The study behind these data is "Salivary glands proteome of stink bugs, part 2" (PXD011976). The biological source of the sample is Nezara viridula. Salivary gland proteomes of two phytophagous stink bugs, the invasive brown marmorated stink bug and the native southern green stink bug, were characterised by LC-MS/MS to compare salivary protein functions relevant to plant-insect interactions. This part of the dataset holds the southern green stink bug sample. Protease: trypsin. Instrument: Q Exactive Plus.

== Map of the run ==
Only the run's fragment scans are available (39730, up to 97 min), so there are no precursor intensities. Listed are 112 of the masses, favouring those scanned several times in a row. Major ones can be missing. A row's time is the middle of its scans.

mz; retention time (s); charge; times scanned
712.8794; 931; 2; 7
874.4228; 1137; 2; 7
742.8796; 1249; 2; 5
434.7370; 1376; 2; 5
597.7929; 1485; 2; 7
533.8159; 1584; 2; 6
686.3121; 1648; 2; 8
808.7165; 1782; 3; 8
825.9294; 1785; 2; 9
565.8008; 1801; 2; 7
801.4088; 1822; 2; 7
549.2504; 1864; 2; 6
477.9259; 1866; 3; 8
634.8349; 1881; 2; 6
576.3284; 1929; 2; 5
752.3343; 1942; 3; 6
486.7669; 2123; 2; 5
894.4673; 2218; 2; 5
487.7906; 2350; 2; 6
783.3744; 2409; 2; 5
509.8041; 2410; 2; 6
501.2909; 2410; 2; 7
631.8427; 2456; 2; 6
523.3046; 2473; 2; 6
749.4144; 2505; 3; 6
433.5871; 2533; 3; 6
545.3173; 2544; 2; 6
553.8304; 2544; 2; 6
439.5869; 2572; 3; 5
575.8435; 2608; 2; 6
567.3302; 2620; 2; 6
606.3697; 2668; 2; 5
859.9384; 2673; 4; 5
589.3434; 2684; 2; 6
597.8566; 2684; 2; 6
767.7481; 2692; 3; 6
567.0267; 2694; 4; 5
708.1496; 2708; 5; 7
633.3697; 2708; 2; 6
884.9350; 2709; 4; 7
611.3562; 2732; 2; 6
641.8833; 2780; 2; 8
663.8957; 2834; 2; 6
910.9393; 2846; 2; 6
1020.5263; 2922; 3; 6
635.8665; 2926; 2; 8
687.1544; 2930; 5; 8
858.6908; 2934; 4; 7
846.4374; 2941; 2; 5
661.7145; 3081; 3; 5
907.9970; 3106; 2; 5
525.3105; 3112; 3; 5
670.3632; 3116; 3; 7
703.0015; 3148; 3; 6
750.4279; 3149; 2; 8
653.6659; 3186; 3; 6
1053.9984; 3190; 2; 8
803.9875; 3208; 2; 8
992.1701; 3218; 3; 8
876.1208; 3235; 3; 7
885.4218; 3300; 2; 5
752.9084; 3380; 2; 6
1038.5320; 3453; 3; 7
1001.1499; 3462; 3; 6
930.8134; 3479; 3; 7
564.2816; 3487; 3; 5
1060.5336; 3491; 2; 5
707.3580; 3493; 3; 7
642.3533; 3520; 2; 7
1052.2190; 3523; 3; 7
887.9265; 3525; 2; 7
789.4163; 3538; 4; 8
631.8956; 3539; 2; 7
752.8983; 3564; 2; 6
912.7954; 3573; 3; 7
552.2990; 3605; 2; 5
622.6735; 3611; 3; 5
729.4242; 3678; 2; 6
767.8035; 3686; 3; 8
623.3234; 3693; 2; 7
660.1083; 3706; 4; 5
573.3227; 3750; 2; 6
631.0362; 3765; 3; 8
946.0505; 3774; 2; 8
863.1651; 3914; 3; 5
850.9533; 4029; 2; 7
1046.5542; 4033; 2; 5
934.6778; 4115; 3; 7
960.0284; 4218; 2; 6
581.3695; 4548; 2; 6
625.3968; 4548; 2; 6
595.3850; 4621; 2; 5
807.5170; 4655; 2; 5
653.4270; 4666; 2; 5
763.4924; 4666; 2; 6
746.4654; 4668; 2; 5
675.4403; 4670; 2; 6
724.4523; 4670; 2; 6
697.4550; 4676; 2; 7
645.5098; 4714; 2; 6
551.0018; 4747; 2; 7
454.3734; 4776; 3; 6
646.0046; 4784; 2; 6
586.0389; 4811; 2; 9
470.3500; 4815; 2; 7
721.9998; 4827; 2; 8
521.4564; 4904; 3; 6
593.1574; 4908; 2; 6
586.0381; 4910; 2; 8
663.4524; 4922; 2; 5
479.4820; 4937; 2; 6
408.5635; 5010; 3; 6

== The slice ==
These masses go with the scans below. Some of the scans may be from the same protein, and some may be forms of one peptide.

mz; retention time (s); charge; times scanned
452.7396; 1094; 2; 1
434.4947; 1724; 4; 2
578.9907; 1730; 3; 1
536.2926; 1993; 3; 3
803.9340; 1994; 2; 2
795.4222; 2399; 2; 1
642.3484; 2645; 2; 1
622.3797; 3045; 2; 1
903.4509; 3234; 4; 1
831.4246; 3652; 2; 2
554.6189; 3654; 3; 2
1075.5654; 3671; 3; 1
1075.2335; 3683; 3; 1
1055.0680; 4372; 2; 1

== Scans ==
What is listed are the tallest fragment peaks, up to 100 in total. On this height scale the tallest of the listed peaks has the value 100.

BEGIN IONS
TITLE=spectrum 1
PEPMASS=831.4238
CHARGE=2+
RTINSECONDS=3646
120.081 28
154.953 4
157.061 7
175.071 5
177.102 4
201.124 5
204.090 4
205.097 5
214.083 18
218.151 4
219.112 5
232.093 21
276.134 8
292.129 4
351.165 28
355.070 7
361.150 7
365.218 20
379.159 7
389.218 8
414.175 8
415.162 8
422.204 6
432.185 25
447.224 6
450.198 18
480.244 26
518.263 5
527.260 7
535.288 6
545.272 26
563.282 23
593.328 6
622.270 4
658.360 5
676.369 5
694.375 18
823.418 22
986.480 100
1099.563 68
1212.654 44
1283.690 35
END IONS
Likeliest peptide: SSGFALIYETLDFAK
Conf.: 99%
Source protein: 40S ribosomal protein S24 (NEZAVI_LOCUS15581, A0A9P0HTF2)
Ions assigned:
218.15	y2
365.22	y3
480.24	y4
593.33	y5
694.38	y6
823.42	y7
986.48	y8
1099.56	y9
1212.65	y10
1283.69	y11
175.07	b2
232.09	b3
379.16	b4
450.20	b5
563.28	b6
676.37	b7
201.12	y2-17
157.06	b2-18
214.08	b3-18
361.15	b4-18
432.19	b5-18
545.27	b6-18
658.36	b7-18
351.17	a4
422.20	a5
535.29	a6
177.10	internal GF-28
205.10	internal GF
219.11	internal FA
276.13	internal GFA
292.13	internal SGF
389.22	internal GFAL
447.22	internal LDFA
120.08	imm F

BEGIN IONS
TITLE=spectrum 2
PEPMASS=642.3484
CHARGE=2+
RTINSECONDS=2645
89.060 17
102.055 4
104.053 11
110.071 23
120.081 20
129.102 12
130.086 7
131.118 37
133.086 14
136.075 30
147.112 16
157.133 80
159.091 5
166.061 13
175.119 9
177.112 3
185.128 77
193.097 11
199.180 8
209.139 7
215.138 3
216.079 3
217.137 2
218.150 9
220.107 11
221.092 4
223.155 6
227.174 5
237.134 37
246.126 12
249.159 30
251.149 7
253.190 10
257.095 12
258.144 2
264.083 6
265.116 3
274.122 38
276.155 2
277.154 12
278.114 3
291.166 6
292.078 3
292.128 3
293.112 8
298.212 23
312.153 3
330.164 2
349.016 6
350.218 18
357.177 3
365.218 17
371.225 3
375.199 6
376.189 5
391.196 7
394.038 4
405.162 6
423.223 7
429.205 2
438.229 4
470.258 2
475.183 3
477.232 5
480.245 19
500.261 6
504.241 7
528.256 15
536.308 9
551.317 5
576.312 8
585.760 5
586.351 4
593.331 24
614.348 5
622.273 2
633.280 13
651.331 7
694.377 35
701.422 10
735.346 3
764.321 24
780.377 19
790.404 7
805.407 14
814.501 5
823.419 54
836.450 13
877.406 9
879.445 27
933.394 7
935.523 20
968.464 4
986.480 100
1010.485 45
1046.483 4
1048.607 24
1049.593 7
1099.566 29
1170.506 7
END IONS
Against scan 1, the neutral mass is about 378.15 Da lighter. Recurring here: scan 1's y2, y3, y4, y5, y6, y7, y8 and y9. Shifted by that mass: that scan's b6 to 185.13 (b2 here), b7 to 298.21 (b3 here).
Likeliest peptide: ALIYETLDFAK
Conf.: 99%
Source protein: 40S ribosomal protein S24 (NEZAVI_LOCUS15581, A0A9P0HTF2)
Ions assigned:
147.11	y1
218.15	y2
365.22	y3
480.25	y4
593.33	y5
694.38	y6
823.42	y7
986.48	y8
1099.57	y9
185.13	b2
298.21	b3
129.10	y1-18
130.09	y1-17
805.41	y7-18
968.46	y8-18
157.13	a2
199.18	internal LI-28
215.14	internal TL
227.17	internal LI
249.16	internal IY-28
265.12	internal YE-28
277.15	internal IY
293.11	internal YE
312.15	internal TLD-18
330.16	internal TLD
376.19	internal LDF
477.23	internal TLDF
102.06	imm E
120.08	imm F
136.08	imm Y

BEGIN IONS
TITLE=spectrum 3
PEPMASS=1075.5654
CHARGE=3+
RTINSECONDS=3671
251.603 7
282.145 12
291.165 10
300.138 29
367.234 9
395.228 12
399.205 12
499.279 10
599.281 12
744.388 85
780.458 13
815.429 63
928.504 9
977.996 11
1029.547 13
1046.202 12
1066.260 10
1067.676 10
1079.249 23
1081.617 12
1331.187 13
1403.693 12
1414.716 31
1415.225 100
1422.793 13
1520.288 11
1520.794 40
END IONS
Likeliest peptide: IISNAPAISLEEAIPMAVAESSTLAPQEVSGK as its M+1 isotope
Conf.: 90%
Source protein: U3 small nucleolar ribonucleoprotein protein MPP10 (NEZAVI_LOCUS14970, A0A9P0HRY2)
Ions assigned:
291.17	y3
744.39	y7
815.43	y8
928.50	y9
1029.55	y10
1403.69	y14
499.28	b5
780.46	b8
1422.79	b14
399.21	y8-18^2+
300.14	internal PMA
599.28	internal PMAVAE

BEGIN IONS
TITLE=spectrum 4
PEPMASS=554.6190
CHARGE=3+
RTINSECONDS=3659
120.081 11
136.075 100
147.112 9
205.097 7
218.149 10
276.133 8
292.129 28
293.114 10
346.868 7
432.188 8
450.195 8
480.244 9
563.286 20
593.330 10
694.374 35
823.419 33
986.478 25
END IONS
Same neutral mass as scan 1, in a different charge state and at about the same time. Shared peaks include scan 1's b5, b6, y2, y4, y5, y6, y7 and y8.
Likeliest peptide: SSGFALIYETLDFAK
Conf.: 99%
Source protein: 40S ribosomal protein S24 (NEZAVI_LOCUS15581, A0A9P0HTF2)
Ions assigned:
147.11	y1
218.15	y2
480.24	y4
593.33	y5
694.37	y6
823.42	y7
986.48	y8
450.20	b5
563.29	b6
432.19	b5-18
205.10	internal GF
276.13	internal GFA
292.13	internal SGF
293.11	internal YE
120.08	imm F
136.08	imm Y

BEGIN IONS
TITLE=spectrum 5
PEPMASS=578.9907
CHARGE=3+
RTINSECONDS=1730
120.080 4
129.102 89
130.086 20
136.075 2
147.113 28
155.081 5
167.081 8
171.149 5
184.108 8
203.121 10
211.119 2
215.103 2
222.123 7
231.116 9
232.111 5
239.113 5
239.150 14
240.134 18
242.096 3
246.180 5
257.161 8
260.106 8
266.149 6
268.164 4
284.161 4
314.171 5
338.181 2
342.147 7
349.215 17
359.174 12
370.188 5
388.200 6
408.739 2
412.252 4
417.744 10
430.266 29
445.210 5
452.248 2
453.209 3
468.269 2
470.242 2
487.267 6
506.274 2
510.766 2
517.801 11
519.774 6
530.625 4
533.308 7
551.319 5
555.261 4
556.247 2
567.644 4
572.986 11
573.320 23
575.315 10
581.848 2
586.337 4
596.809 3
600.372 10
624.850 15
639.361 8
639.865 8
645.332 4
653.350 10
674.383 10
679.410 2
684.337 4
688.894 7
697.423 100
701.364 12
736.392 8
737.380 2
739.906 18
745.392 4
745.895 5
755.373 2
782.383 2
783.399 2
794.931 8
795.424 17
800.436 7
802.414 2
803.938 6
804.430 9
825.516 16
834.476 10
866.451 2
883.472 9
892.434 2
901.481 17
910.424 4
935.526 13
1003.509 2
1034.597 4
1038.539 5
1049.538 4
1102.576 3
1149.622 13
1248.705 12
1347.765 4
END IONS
Likeliest peptide: KQMVVDVTHPGLPSVK
Conf.: 99%
Source protein: 40S ribosomal protein S24 (NEZAVI_LOCUS15581, A0A9P0HTF2)
Ions assigned:
147.11	y1
246.18	y2
430.27	y4
600.37	y6
697.42	y7
349.22	y7^2+
834.48	y8
417.74	y8^2+
935.53	y9
468.27	y9^2+
1034.60	y10
517.80	y10^2+
1149.62	y11
575.32	y11^2+
1248.71	y12
624.85	y12^2+
1347.77	y13
674.38	y13^2+
739.91	y14^2+
803.94	y15^2+
257.16	b2
388.20	b3
487.27	b4
586.34	b5
701.36	b6
800.44	b7
901.48	b8
1038.54	b9
519.77	b9^2+
596.81	b11^2+
653.35	b12^2+
745.39	b14^2+
794.93	b15^2+
129.10	y1-18
130.09	y1-17
412.25	y4-18
679.41	y7-18
408.74	y8-18^2+
795.42	y15-17^2+
239.15	b2-18
240.13	b2-17
120.08	b2-18^2+
370.19	b3-18
470.24	b4-17
684.34	b6-17
783.40	b7-17
883.47	b8-18
510.77	b9-18^2+
736.39	b14-18^2+
572.99	p-18^3+
573.32	p-17^3+
155.08	internal PG
203.12	internal MV-28
211.12	internal TH-28
215.10	internal VD
231.12	internal MV
232.11	internal QM-28
239.11	internal TH
260.11	internal QM
266.15	internal PSV-18
268.16	internal PGL
284.16	internal PSV
314.17	internal VVD
338.18	internal VTH
359.17	internal QMV
445.21	internal MVVD
452.25	internal PGLPS
453.21	internal DVTH
551.32	internal PGLPSV
745.90	b14^2+ isotope

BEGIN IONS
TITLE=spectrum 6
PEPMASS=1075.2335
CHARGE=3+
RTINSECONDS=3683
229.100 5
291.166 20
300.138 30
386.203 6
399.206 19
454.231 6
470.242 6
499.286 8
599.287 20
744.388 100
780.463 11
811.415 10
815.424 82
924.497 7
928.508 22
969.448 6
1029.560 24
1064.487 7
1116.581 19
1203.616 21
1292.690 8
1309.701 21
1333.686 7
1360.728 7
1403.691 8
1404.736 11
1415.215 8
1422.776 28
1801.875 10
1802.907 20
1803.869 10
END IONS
Likeliest peptide: IISNAPAISLEEAIPMAVAESSTLAPQEVSGK
Conf.: 90%
Source protein: U3 small nucleolar ribonucleoprotein protein MPP10 (NEZAVI_LOCUS14970, A0A9P0HRY2)
Ions assigned:
291.17	y3
744.39	y7
815.42	y8
928.51	y9
1029.56	y10
1116.58	y11
1203.62	y12
1403.69	y14
1801.88	y18
499.29	b5
780.46	b8
1309.70	b13
1422.78	b14
399.21	y8-18^2+
1292.69	b13-17
229.10	internal PM
300.14	internal PMA
386.20	internal ISNA
454.23	internal PQEV
470.24	internal PMAVA
599.29	internal PMAVAE

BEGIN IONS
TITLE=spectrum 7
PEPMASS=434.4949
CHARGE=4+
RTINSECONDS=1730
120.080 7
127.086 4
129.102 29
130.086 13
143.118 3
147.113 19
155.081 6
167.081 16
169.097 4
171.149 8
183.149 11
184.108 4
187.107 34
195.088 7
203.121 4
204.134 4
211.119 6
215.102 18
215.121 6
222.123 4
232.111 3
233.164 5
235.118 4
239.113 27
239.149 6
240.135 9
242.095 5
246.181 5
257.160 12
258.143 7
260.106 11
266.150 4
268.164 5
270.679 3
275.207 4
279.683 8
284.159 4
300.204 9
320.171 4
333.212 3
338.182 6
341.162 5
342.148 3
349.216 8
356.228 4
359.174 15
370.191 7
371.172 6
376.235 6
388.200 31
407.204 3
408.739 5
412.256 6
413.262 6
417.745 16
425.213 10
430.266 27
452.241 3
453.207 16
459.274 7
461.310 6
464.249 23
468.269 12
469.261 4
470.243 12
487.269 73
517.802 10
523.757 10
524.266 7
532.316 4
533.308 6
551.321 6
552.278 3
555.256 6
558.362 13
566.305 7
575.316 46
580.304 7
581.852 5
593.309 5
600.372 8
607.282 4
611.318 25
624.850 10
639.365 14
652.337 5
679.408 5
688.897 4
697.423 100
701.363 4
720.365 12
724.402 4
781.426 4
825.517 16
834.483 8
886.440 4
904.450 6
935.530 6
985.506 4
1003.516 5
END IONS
The same neutral mass as scan 5, at another charge and at about the same time. The peaks in common include that scan's y7^2+, y8, y8^2+, y9, y9^2+, y10^2+, y11^2+ and y12^2+.
Likeliest peptide: KQMVVDVTHPGLPSVK
Conf.: 99%
Source protein: 40S ribosomal protein S24 (NEZAVI_LOCUS15581, A0A9P0HTF2)
Ions assigned:
147.11	y1
246.18	y2
333.21	y3
430.27	y4
600.37	y6
697.42	y7
349.22	y7^2+
834.48	y8
417.75	y8^2+
935.53	y9
468.27	y9^2+
517.80	y10^2+
575.32	y11^2+
624.85	y12^2+
257.16	b2
388.20	b3
487.27	b4
701.36	b6
129.10	y1-18
130.09	y1-17
412.26	y4-18
679.41	y7-18
408.74	y8-18^2+
566.31	y11-18^2+
239.15	b2-18
240.14	b2-17
120.08	b2-18^2+
370.19	b3-18
371.17	b3-17
469.26	b4-18
470.24	b4-17
459.27	a4
127.09	internal PG-28
155.08	internal PG
169.10	internal SV-18
187.11	internal SV
211.12	internal TH-28
215.10	internal VD
232.11	internal QM-28
235.12	internal HP
239.11	internal TH
260.11	internal QM
266.15	internal PSV-18
268.16	internal PGL
284.16	internal PSV
320.17	internal VTH-18
338.18	internal VTH
359.17	internal QMV
453.21	internal DVTH
551.32	internal PGLPSV

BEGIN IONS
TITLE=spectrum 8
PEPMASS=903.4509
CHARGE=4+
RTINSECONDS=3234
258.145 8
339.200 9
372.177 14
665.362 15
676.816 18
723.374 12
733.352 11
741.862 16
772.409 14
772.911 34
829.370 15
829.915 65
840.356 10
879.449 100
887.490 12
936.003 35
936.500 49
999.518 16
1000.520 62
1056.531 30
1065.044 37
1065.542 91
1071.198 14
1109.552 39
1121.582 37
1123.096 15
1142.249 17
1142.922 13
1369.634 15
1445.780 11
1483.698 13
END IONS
Likeliest peptide: GEVDSQGRPENSLLEEIVDVDLSTRPAPVMTEK
Conf.: 90%
Source protein: U3 small nucleolar ribonucleoprotein protein MPP10 (NEZAVI_LOCUS14970, A0A9P0HRY2)
Ions assigned:
665.36	y12^2+
772.41	y14^2+
829.92	y15^2+
879.45	y16^2+
936.00	y17^2+
1000.52	y18^2+
1065.04	y19^2+
1121.58	y20^2+
1142.25	y31^3+
829.37	b8
1369.63	b13
741.86	b14^2+
1056.53	y19-17^2+
676.82	b13-17^2+
733.35	b14-17^2+
258.15	a3
372.18	internal LEE
936.50	y17^2+ isotope
1065.54	y19^2+ isotope

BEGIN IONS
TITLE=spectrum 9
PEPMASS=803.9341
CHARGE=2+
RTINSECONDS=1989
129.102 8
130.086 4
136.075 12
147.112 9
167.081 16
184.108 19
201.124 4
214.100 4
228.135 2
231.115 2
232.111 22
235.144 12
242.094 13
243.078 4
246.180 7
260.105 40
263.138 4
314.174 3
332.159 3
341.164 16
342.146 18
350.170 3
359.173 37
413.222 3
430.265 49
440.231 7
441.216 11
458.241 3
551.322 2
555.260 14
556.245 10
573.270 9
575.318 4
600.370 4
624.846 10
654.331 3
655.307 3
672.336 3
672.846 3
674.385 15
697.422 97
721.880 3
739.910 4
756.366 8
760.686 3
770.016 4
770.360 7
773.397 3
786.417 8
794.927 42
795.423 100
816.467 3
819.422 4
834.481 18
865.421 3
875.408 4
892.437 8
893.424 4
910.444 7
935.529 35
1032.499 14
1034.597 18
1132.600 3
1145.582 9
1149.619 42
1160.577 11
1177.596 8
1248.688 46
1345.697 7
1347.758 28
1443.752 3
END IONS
Compared with scan 5, the neutral mass is about 128.10 Da lighter. Recurring here: that scan's y10, y11, y11^2+, y12, y12^2+, y13, y13^2+ and y14^2+. Moved by the same mass: scan 5's b3 to 260.11 (b2 here), b4 to 359.17 (b3 here), b5 to 458.24 (b4 here), b6 to 573.27 (b5 here), b7 to 672.34 (b6 here).
Likeliest peptide: QMVVDVTHPGLPSVK
Conf.: 99%
Source protein: 40S ribosomal protein S24 (NEZAVI_LOCUS15581, A0A9P0HTF2)
Ions assigned:
147.11	y1
246.18	y2
430.27	y4
600.37	y6
697.42	y7
834.48	y8
935.53	y9
1034.60	y10
1149.62	y11
575.32	y11^2+
1248.69	y12
624.85	y12^2+
1347.76	y13
674.39	y13^2+
739.91	y14^2+
260.11	b2
359.17	b3
458.24	b4
573.27	b5
672.34	b6
910.44	b8
1177.60	b11
129.10	y1-18
130.09	y1-17
816.47	y8-18
1132.60	y11-17
242.09	b2-18
243.08	b2-17
341.16	b3-18
342.15	b3-17
440.23	b4-18
441.22	b4-17
555.26	b5-18
556.25	b5-17
654.33	b6-18
655.31	b6-17
756.37	b7-17
892.44	b8-18
893.42	b8-17
1160.58	b11-17
721.88	b14-18^2+
232.11	a2
794.93	p-18^2+
795.42	p-17^2+
201.12	internal VT
231.12	internal MV

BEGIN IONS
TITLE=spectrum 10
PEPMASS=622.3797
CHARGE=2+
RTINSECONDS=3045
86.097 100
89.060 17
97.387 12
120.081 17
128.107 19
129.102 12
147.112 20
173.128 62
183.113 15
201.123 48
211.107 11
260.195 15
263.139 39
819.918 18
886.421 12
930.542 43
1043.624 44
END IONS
Likeliest peptide: VTLDLESIIIK
Conf.: 90%
Source protein: U3 small nucleolar ribonucleoprotein protein MPP10 (NEZAVI_LOCUS14970, A0A9P0HRY2)
Ions assigned:
147.11	y1
260.20	y2
930.54	y8
1043.62	y9
201.12	b2
129.10	y1-18
183.11	b2-18
173.13	a2
86.10	imm L/I

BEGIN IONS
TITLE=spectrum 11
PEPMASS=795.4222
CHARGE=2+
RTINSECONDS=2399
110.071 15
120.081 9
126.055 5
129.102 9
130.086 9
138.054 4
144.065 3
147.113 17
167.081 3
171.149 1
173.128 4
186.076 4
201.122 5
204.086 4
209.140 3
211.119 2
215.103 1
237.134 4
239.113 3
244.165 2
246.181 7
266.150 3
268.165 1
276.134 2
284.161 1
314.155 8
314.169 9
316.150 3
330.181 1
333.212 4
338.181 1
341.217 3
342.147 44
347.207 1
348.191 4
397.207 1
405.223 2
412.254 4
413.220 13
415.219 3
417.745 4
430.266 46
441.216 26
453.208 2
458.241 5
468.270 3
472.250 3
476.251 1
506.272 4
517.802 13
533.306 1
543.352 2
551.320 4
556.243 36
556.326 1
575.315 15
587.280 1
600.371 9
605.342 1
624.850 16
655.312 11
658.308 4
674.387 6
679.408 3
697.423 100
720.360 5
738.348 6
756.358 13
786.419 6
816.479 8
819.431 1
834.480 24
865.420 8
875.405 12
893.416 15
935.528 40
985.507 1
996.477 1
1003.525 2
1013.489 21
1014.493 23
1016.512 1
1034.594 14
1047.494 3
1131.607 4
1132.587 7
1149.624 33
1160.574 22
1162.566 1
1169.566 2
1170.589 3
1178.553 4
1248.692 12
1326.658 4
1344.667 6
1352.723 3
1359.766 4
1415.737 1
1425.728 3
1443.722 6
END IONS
Relative to scan 9, the neutral mass is about 17.02 Da lighter. Shared peaks include scan 9's y8, y9, y10, y11, y11^2+, y12, y12^2+ and y13^2+. Moved by the same mass: that scan's b3 to 342.15, b4 to 441.22, b5 to 556.24, b6 to 655.31, b8 to 893.42.
Likeliest peptide: [Gln->pyro-Glu]-QMVVDVTHPGLPSVK
Conf.: 99%
Source protein: 40S ribosomal protein S24 (NEZAVI_LOCUS15581, A0A9P0HTF2)
Ions assigned:
147.11	y1
246.18	y2
333.21	y3
430.27	y4
543.35	y5
600.37	y6
697.42	y7
834.48	y8
417.75	y8^2+
935.53	y9
468.27	y9^2+
1034.59	y10
517.80	y10^2+
1149.62	y11
575.32	y11^2+
1248.69	y12
624.85	y12^2+
674.39	y13^2+
342.15	b3
441.22	b4
556.24	b5
655.31	b6
756.36	b7
893.42	b8
1047.49	b10
1160.57	b11
1344.67	b13
1443.72	b14
129.10	y1-18
130.09	y1-17
412.25	y4-18
679.41	y7-18
816.48	y8-18
1131.61	y11-18
1132.59	y11-17
738.35	b7-18
875.41	b8-18
1326.66	b13-18
1425.73	b14-18
314.16	a3
413.22	a4
865.42	a8
1415.74	a14
786.42	p-18^2+
173.13	internal VT-28
201.12	internal VT
211.12	internal TH-28
215.10	internal VD
239.11	internal TH
266.15	internal PSV-18
268.17	internal PGL
284.16	internal PSV
314.17	internal VVD
316.15	internal DVT
330.18	internal MVV
338.18	internal VTH
405.22	internal HPGL
415.22	internal VDVT
453.21	internal DVTH
551.32	internal PGLPSV
110.07	imm H

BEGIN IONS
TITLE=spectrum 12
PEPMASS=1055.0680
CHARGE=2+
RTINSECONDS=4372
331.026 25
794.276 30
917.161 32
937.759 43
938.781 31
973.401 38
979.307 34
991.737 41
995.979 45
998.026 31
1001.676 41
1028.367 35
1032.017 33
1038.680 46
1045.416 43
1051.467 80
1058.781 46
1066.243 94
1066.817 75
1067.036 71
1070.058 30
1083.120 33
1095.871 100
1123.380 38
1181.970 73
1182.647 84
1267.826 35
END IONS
Likeliest peptide: unidentified

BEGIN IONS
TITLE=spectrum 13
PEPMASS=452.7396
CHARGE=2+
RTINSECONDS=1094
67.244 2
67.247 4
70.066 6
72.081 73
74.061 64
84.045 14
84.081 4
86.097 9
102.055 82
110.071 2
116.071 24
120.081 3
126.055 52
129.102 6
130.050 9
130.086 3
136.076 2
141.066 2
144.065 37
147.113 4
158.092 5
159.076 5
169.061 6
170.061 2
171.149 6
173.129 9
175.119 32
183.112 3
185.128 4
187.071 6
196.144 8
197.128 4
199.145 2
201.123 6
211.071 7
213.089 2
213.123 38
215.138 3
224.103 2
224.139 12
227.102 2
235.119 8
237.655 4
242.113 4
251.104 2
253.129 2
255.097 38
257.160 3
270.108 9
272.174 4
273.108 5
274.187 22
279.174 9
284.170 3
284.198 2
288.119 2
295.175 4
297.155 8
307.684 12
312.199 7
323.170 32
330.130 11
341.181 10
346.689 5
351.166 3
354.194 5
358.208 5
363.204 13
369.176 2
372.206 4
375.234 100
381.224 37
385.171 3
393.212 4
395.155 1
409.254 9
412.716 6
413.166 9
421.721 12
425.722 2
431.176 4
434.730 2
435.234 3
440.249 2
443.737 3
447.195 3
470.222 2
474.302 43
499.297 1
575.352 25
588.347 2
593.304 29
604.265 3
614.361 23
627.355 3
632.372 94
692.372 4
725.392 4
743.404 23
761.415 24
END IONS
Likeliest peptide: [Acetyl]-TEGTVTVR
Conf.: 99%
Source protein: 40S ribosomal protein S24 (NEZAVI_LOCUS15581, A0A9P0HTF2)
Ions assigned:
175.12	y1
274.19	y2
375.23	y3
474.30	y4
237.66	y4^2+
575.35	y5
632.37	y6
761.42	y7
144.07	b1
273.11	b2
330.13	b3
431.18	b4
158.09	y1-17
257.16	y2-17
358.21	y3-17
279.17	y5-18^2+
614.36	y6-18
307.68	y6-18^2+
743.40	y7-18
372.21	y7-18^2+
255.10	b2-18
413.17	b4-18
116.07	a1
443.74	p-18^2+
141.07	internal GT-18
159.08	internal GT
169.06	internal EG-18
173.13	internal TV-28
183.11	internal TV-18
187.07	internal EG
201.12	internal TV
270.11	internal EGT-18
288.12	internal EGT
72.08	imm V
74.06	imm T
84.05	imm E-18
102.06	imm E

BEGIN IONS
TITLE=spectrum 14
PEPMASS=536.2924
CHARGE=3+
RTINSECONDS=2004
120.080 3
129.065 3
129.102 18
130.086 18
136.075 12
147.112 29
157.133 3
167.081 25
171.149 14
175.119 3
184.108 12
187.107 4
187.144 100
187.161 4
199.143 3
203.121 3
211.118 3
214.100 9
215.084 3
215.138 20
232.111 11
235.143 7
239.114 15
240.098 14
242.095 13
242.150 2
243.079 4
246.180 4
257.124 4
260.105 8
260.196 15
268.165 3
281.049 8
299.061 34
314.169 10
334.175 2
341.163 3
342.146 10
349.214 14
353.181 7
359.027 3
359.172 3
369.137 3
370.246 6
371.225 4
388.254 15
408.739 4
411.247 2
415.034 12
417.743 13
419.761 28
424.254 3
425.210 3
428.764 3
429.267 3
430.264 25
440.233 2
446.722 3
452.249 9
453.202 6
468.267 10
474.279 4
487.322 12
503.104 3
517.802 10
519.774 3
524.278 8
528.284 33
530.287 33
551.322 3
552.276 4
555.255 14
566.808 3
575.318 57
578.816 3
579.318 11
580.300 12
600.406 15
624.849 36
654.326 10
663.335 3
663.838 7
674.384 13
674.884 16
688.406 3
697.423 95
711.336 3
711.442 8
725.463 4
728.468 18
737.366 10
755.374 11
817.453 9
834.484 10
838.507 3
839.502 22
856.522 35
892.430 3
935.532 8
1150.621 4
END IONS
The same neutral mass as scan 9, at another charge and at about the same time. Shared peaks include that scan's y2, y4, y7, y8, y9, y11^2+, y12^2+ and y13^2+.
Likeliest peptide: QMVVDVTHPGLPSVK
Conf.: 99%
Source protein: 40S ribosomal protein S24 (NEZAVI_LOCUS15581, A0A9P0HTF2)
Ions assigned:
147.11	y1
246.18	y2
430.26	y4
697.42	y7
349.21	y7^2+
834.48	y8
417.74	y8^2+
935.53	y9
468.27	y9^2+
517.80	y10^2+
575.32	y11^2+
624.85	y12^2+
674.38	y13^2+
260.11	b2
359.17	b3
129.10	y1-18
130.09	y1-17
817.45	y8-17
408.74	y8-18^2+
566.81	y11-17^2+
242.10	b2-18
243.08	b2-17
341.16	b3-18
342.15	b3-17
440.23	b4-18
555.26	b5-18
654.33	b6-18
755.37	b7-18
892.43	b8-18
446.72	b8-18^2+
580.30	b11-18^2+
232.11	a2
530.29	p-18^3+
171.15	internal VV-28
187.11	internal SV
199.14	internal VV
211.12	internal TH-28
239.11	internal TH
268.17	internal PGL
314.17	internal VVD
452.25	internal PGLPS
674.88	y13^2+ isotope

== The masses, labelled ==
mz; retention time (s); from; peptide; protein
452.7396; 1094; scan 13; [Acetyl]-TEGTVTVR; 40S ribosomal protein S24 (A0A9P0HTF2)
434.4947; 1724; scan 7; KQMVVDVTHPGLPSVK; 40S ribosomal protein S24 (A0A9P0HTF2)
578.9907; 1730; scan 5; KQMVVDVTHPGLPSVK; 40S ribosomal protein S24 (A0A9P0HTF2)
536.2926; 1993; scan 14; QMVVDVTHPGLPSVK; 40S ribosomal protein S24 (A0A9P0HTF2)
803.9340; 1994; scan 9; QMVVDVTHPGLPSVK; 40S ribosomal protein S24 (A0A9P0HTF2)
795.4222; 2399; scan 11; [Gln->pyro-Glu]-QMVVDVTHPGLPSVK; 40S ribosomal protein S24 (A0A9P0HTF2)
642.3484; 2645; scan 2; ALIYETLDFAK; 40S ribosomal protein S24 (A0A9P0HTF2)
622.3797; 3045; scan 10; VTLDLESIIIK; U3 small nucleolar ribonucleoprotein protein MPP10 (A0A9P0HRY2)
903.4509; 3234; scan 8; GEVDSQGRPENSLLEEIVDVDLSTRPAPVMTEK; U3 small nucleolar ribonucleoprotein protein MPP10 (A0A9P0HRY2)
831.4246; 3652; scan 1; SSGFALIYETLDFAK; 40S ribosomal protein S24 (A0A9P0HTF2)
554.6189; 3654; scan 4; SSGFALIYETLDFAK; 40S ribosomal protein S24 (A0A9P0HTF2)
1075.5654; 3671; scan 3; IISNAPAISLEEAIPMAVAESSTLAPQEVSGK as its M+1 isotope; U3 small nucleolar ribonucleoprotein protein MPP10 (A0A9P0HRY2)
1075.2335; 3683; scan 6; IISNAPAISLEEAIPMAVAESSTLAPQEVSGK; U3 small nucleolar ribonucleoprotein protein MPP10 (A0A9P0HRY2)
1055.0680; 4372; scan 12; not assigned; -

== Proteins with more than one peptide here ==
- Scans 1, 2, 4, 5, 7, 9, 11, 13 and 14: 5 peptides of 40S ribosomal protein S24 (NEZAVI_LOCUS15581, A0A9P0HTF2). These scans cover residues 2-9, 22-37 and 70-84 of its 133 residues.
- Scans 3, 6, 8 and 10: 3 peptides of U3 small nucleolar ribonucleoprotein protein MPP10 (NEZAVI_LOCUS14970, A0A9P0HRY2). These scans cover residues 336-379 and 480-511 of its 606 residues.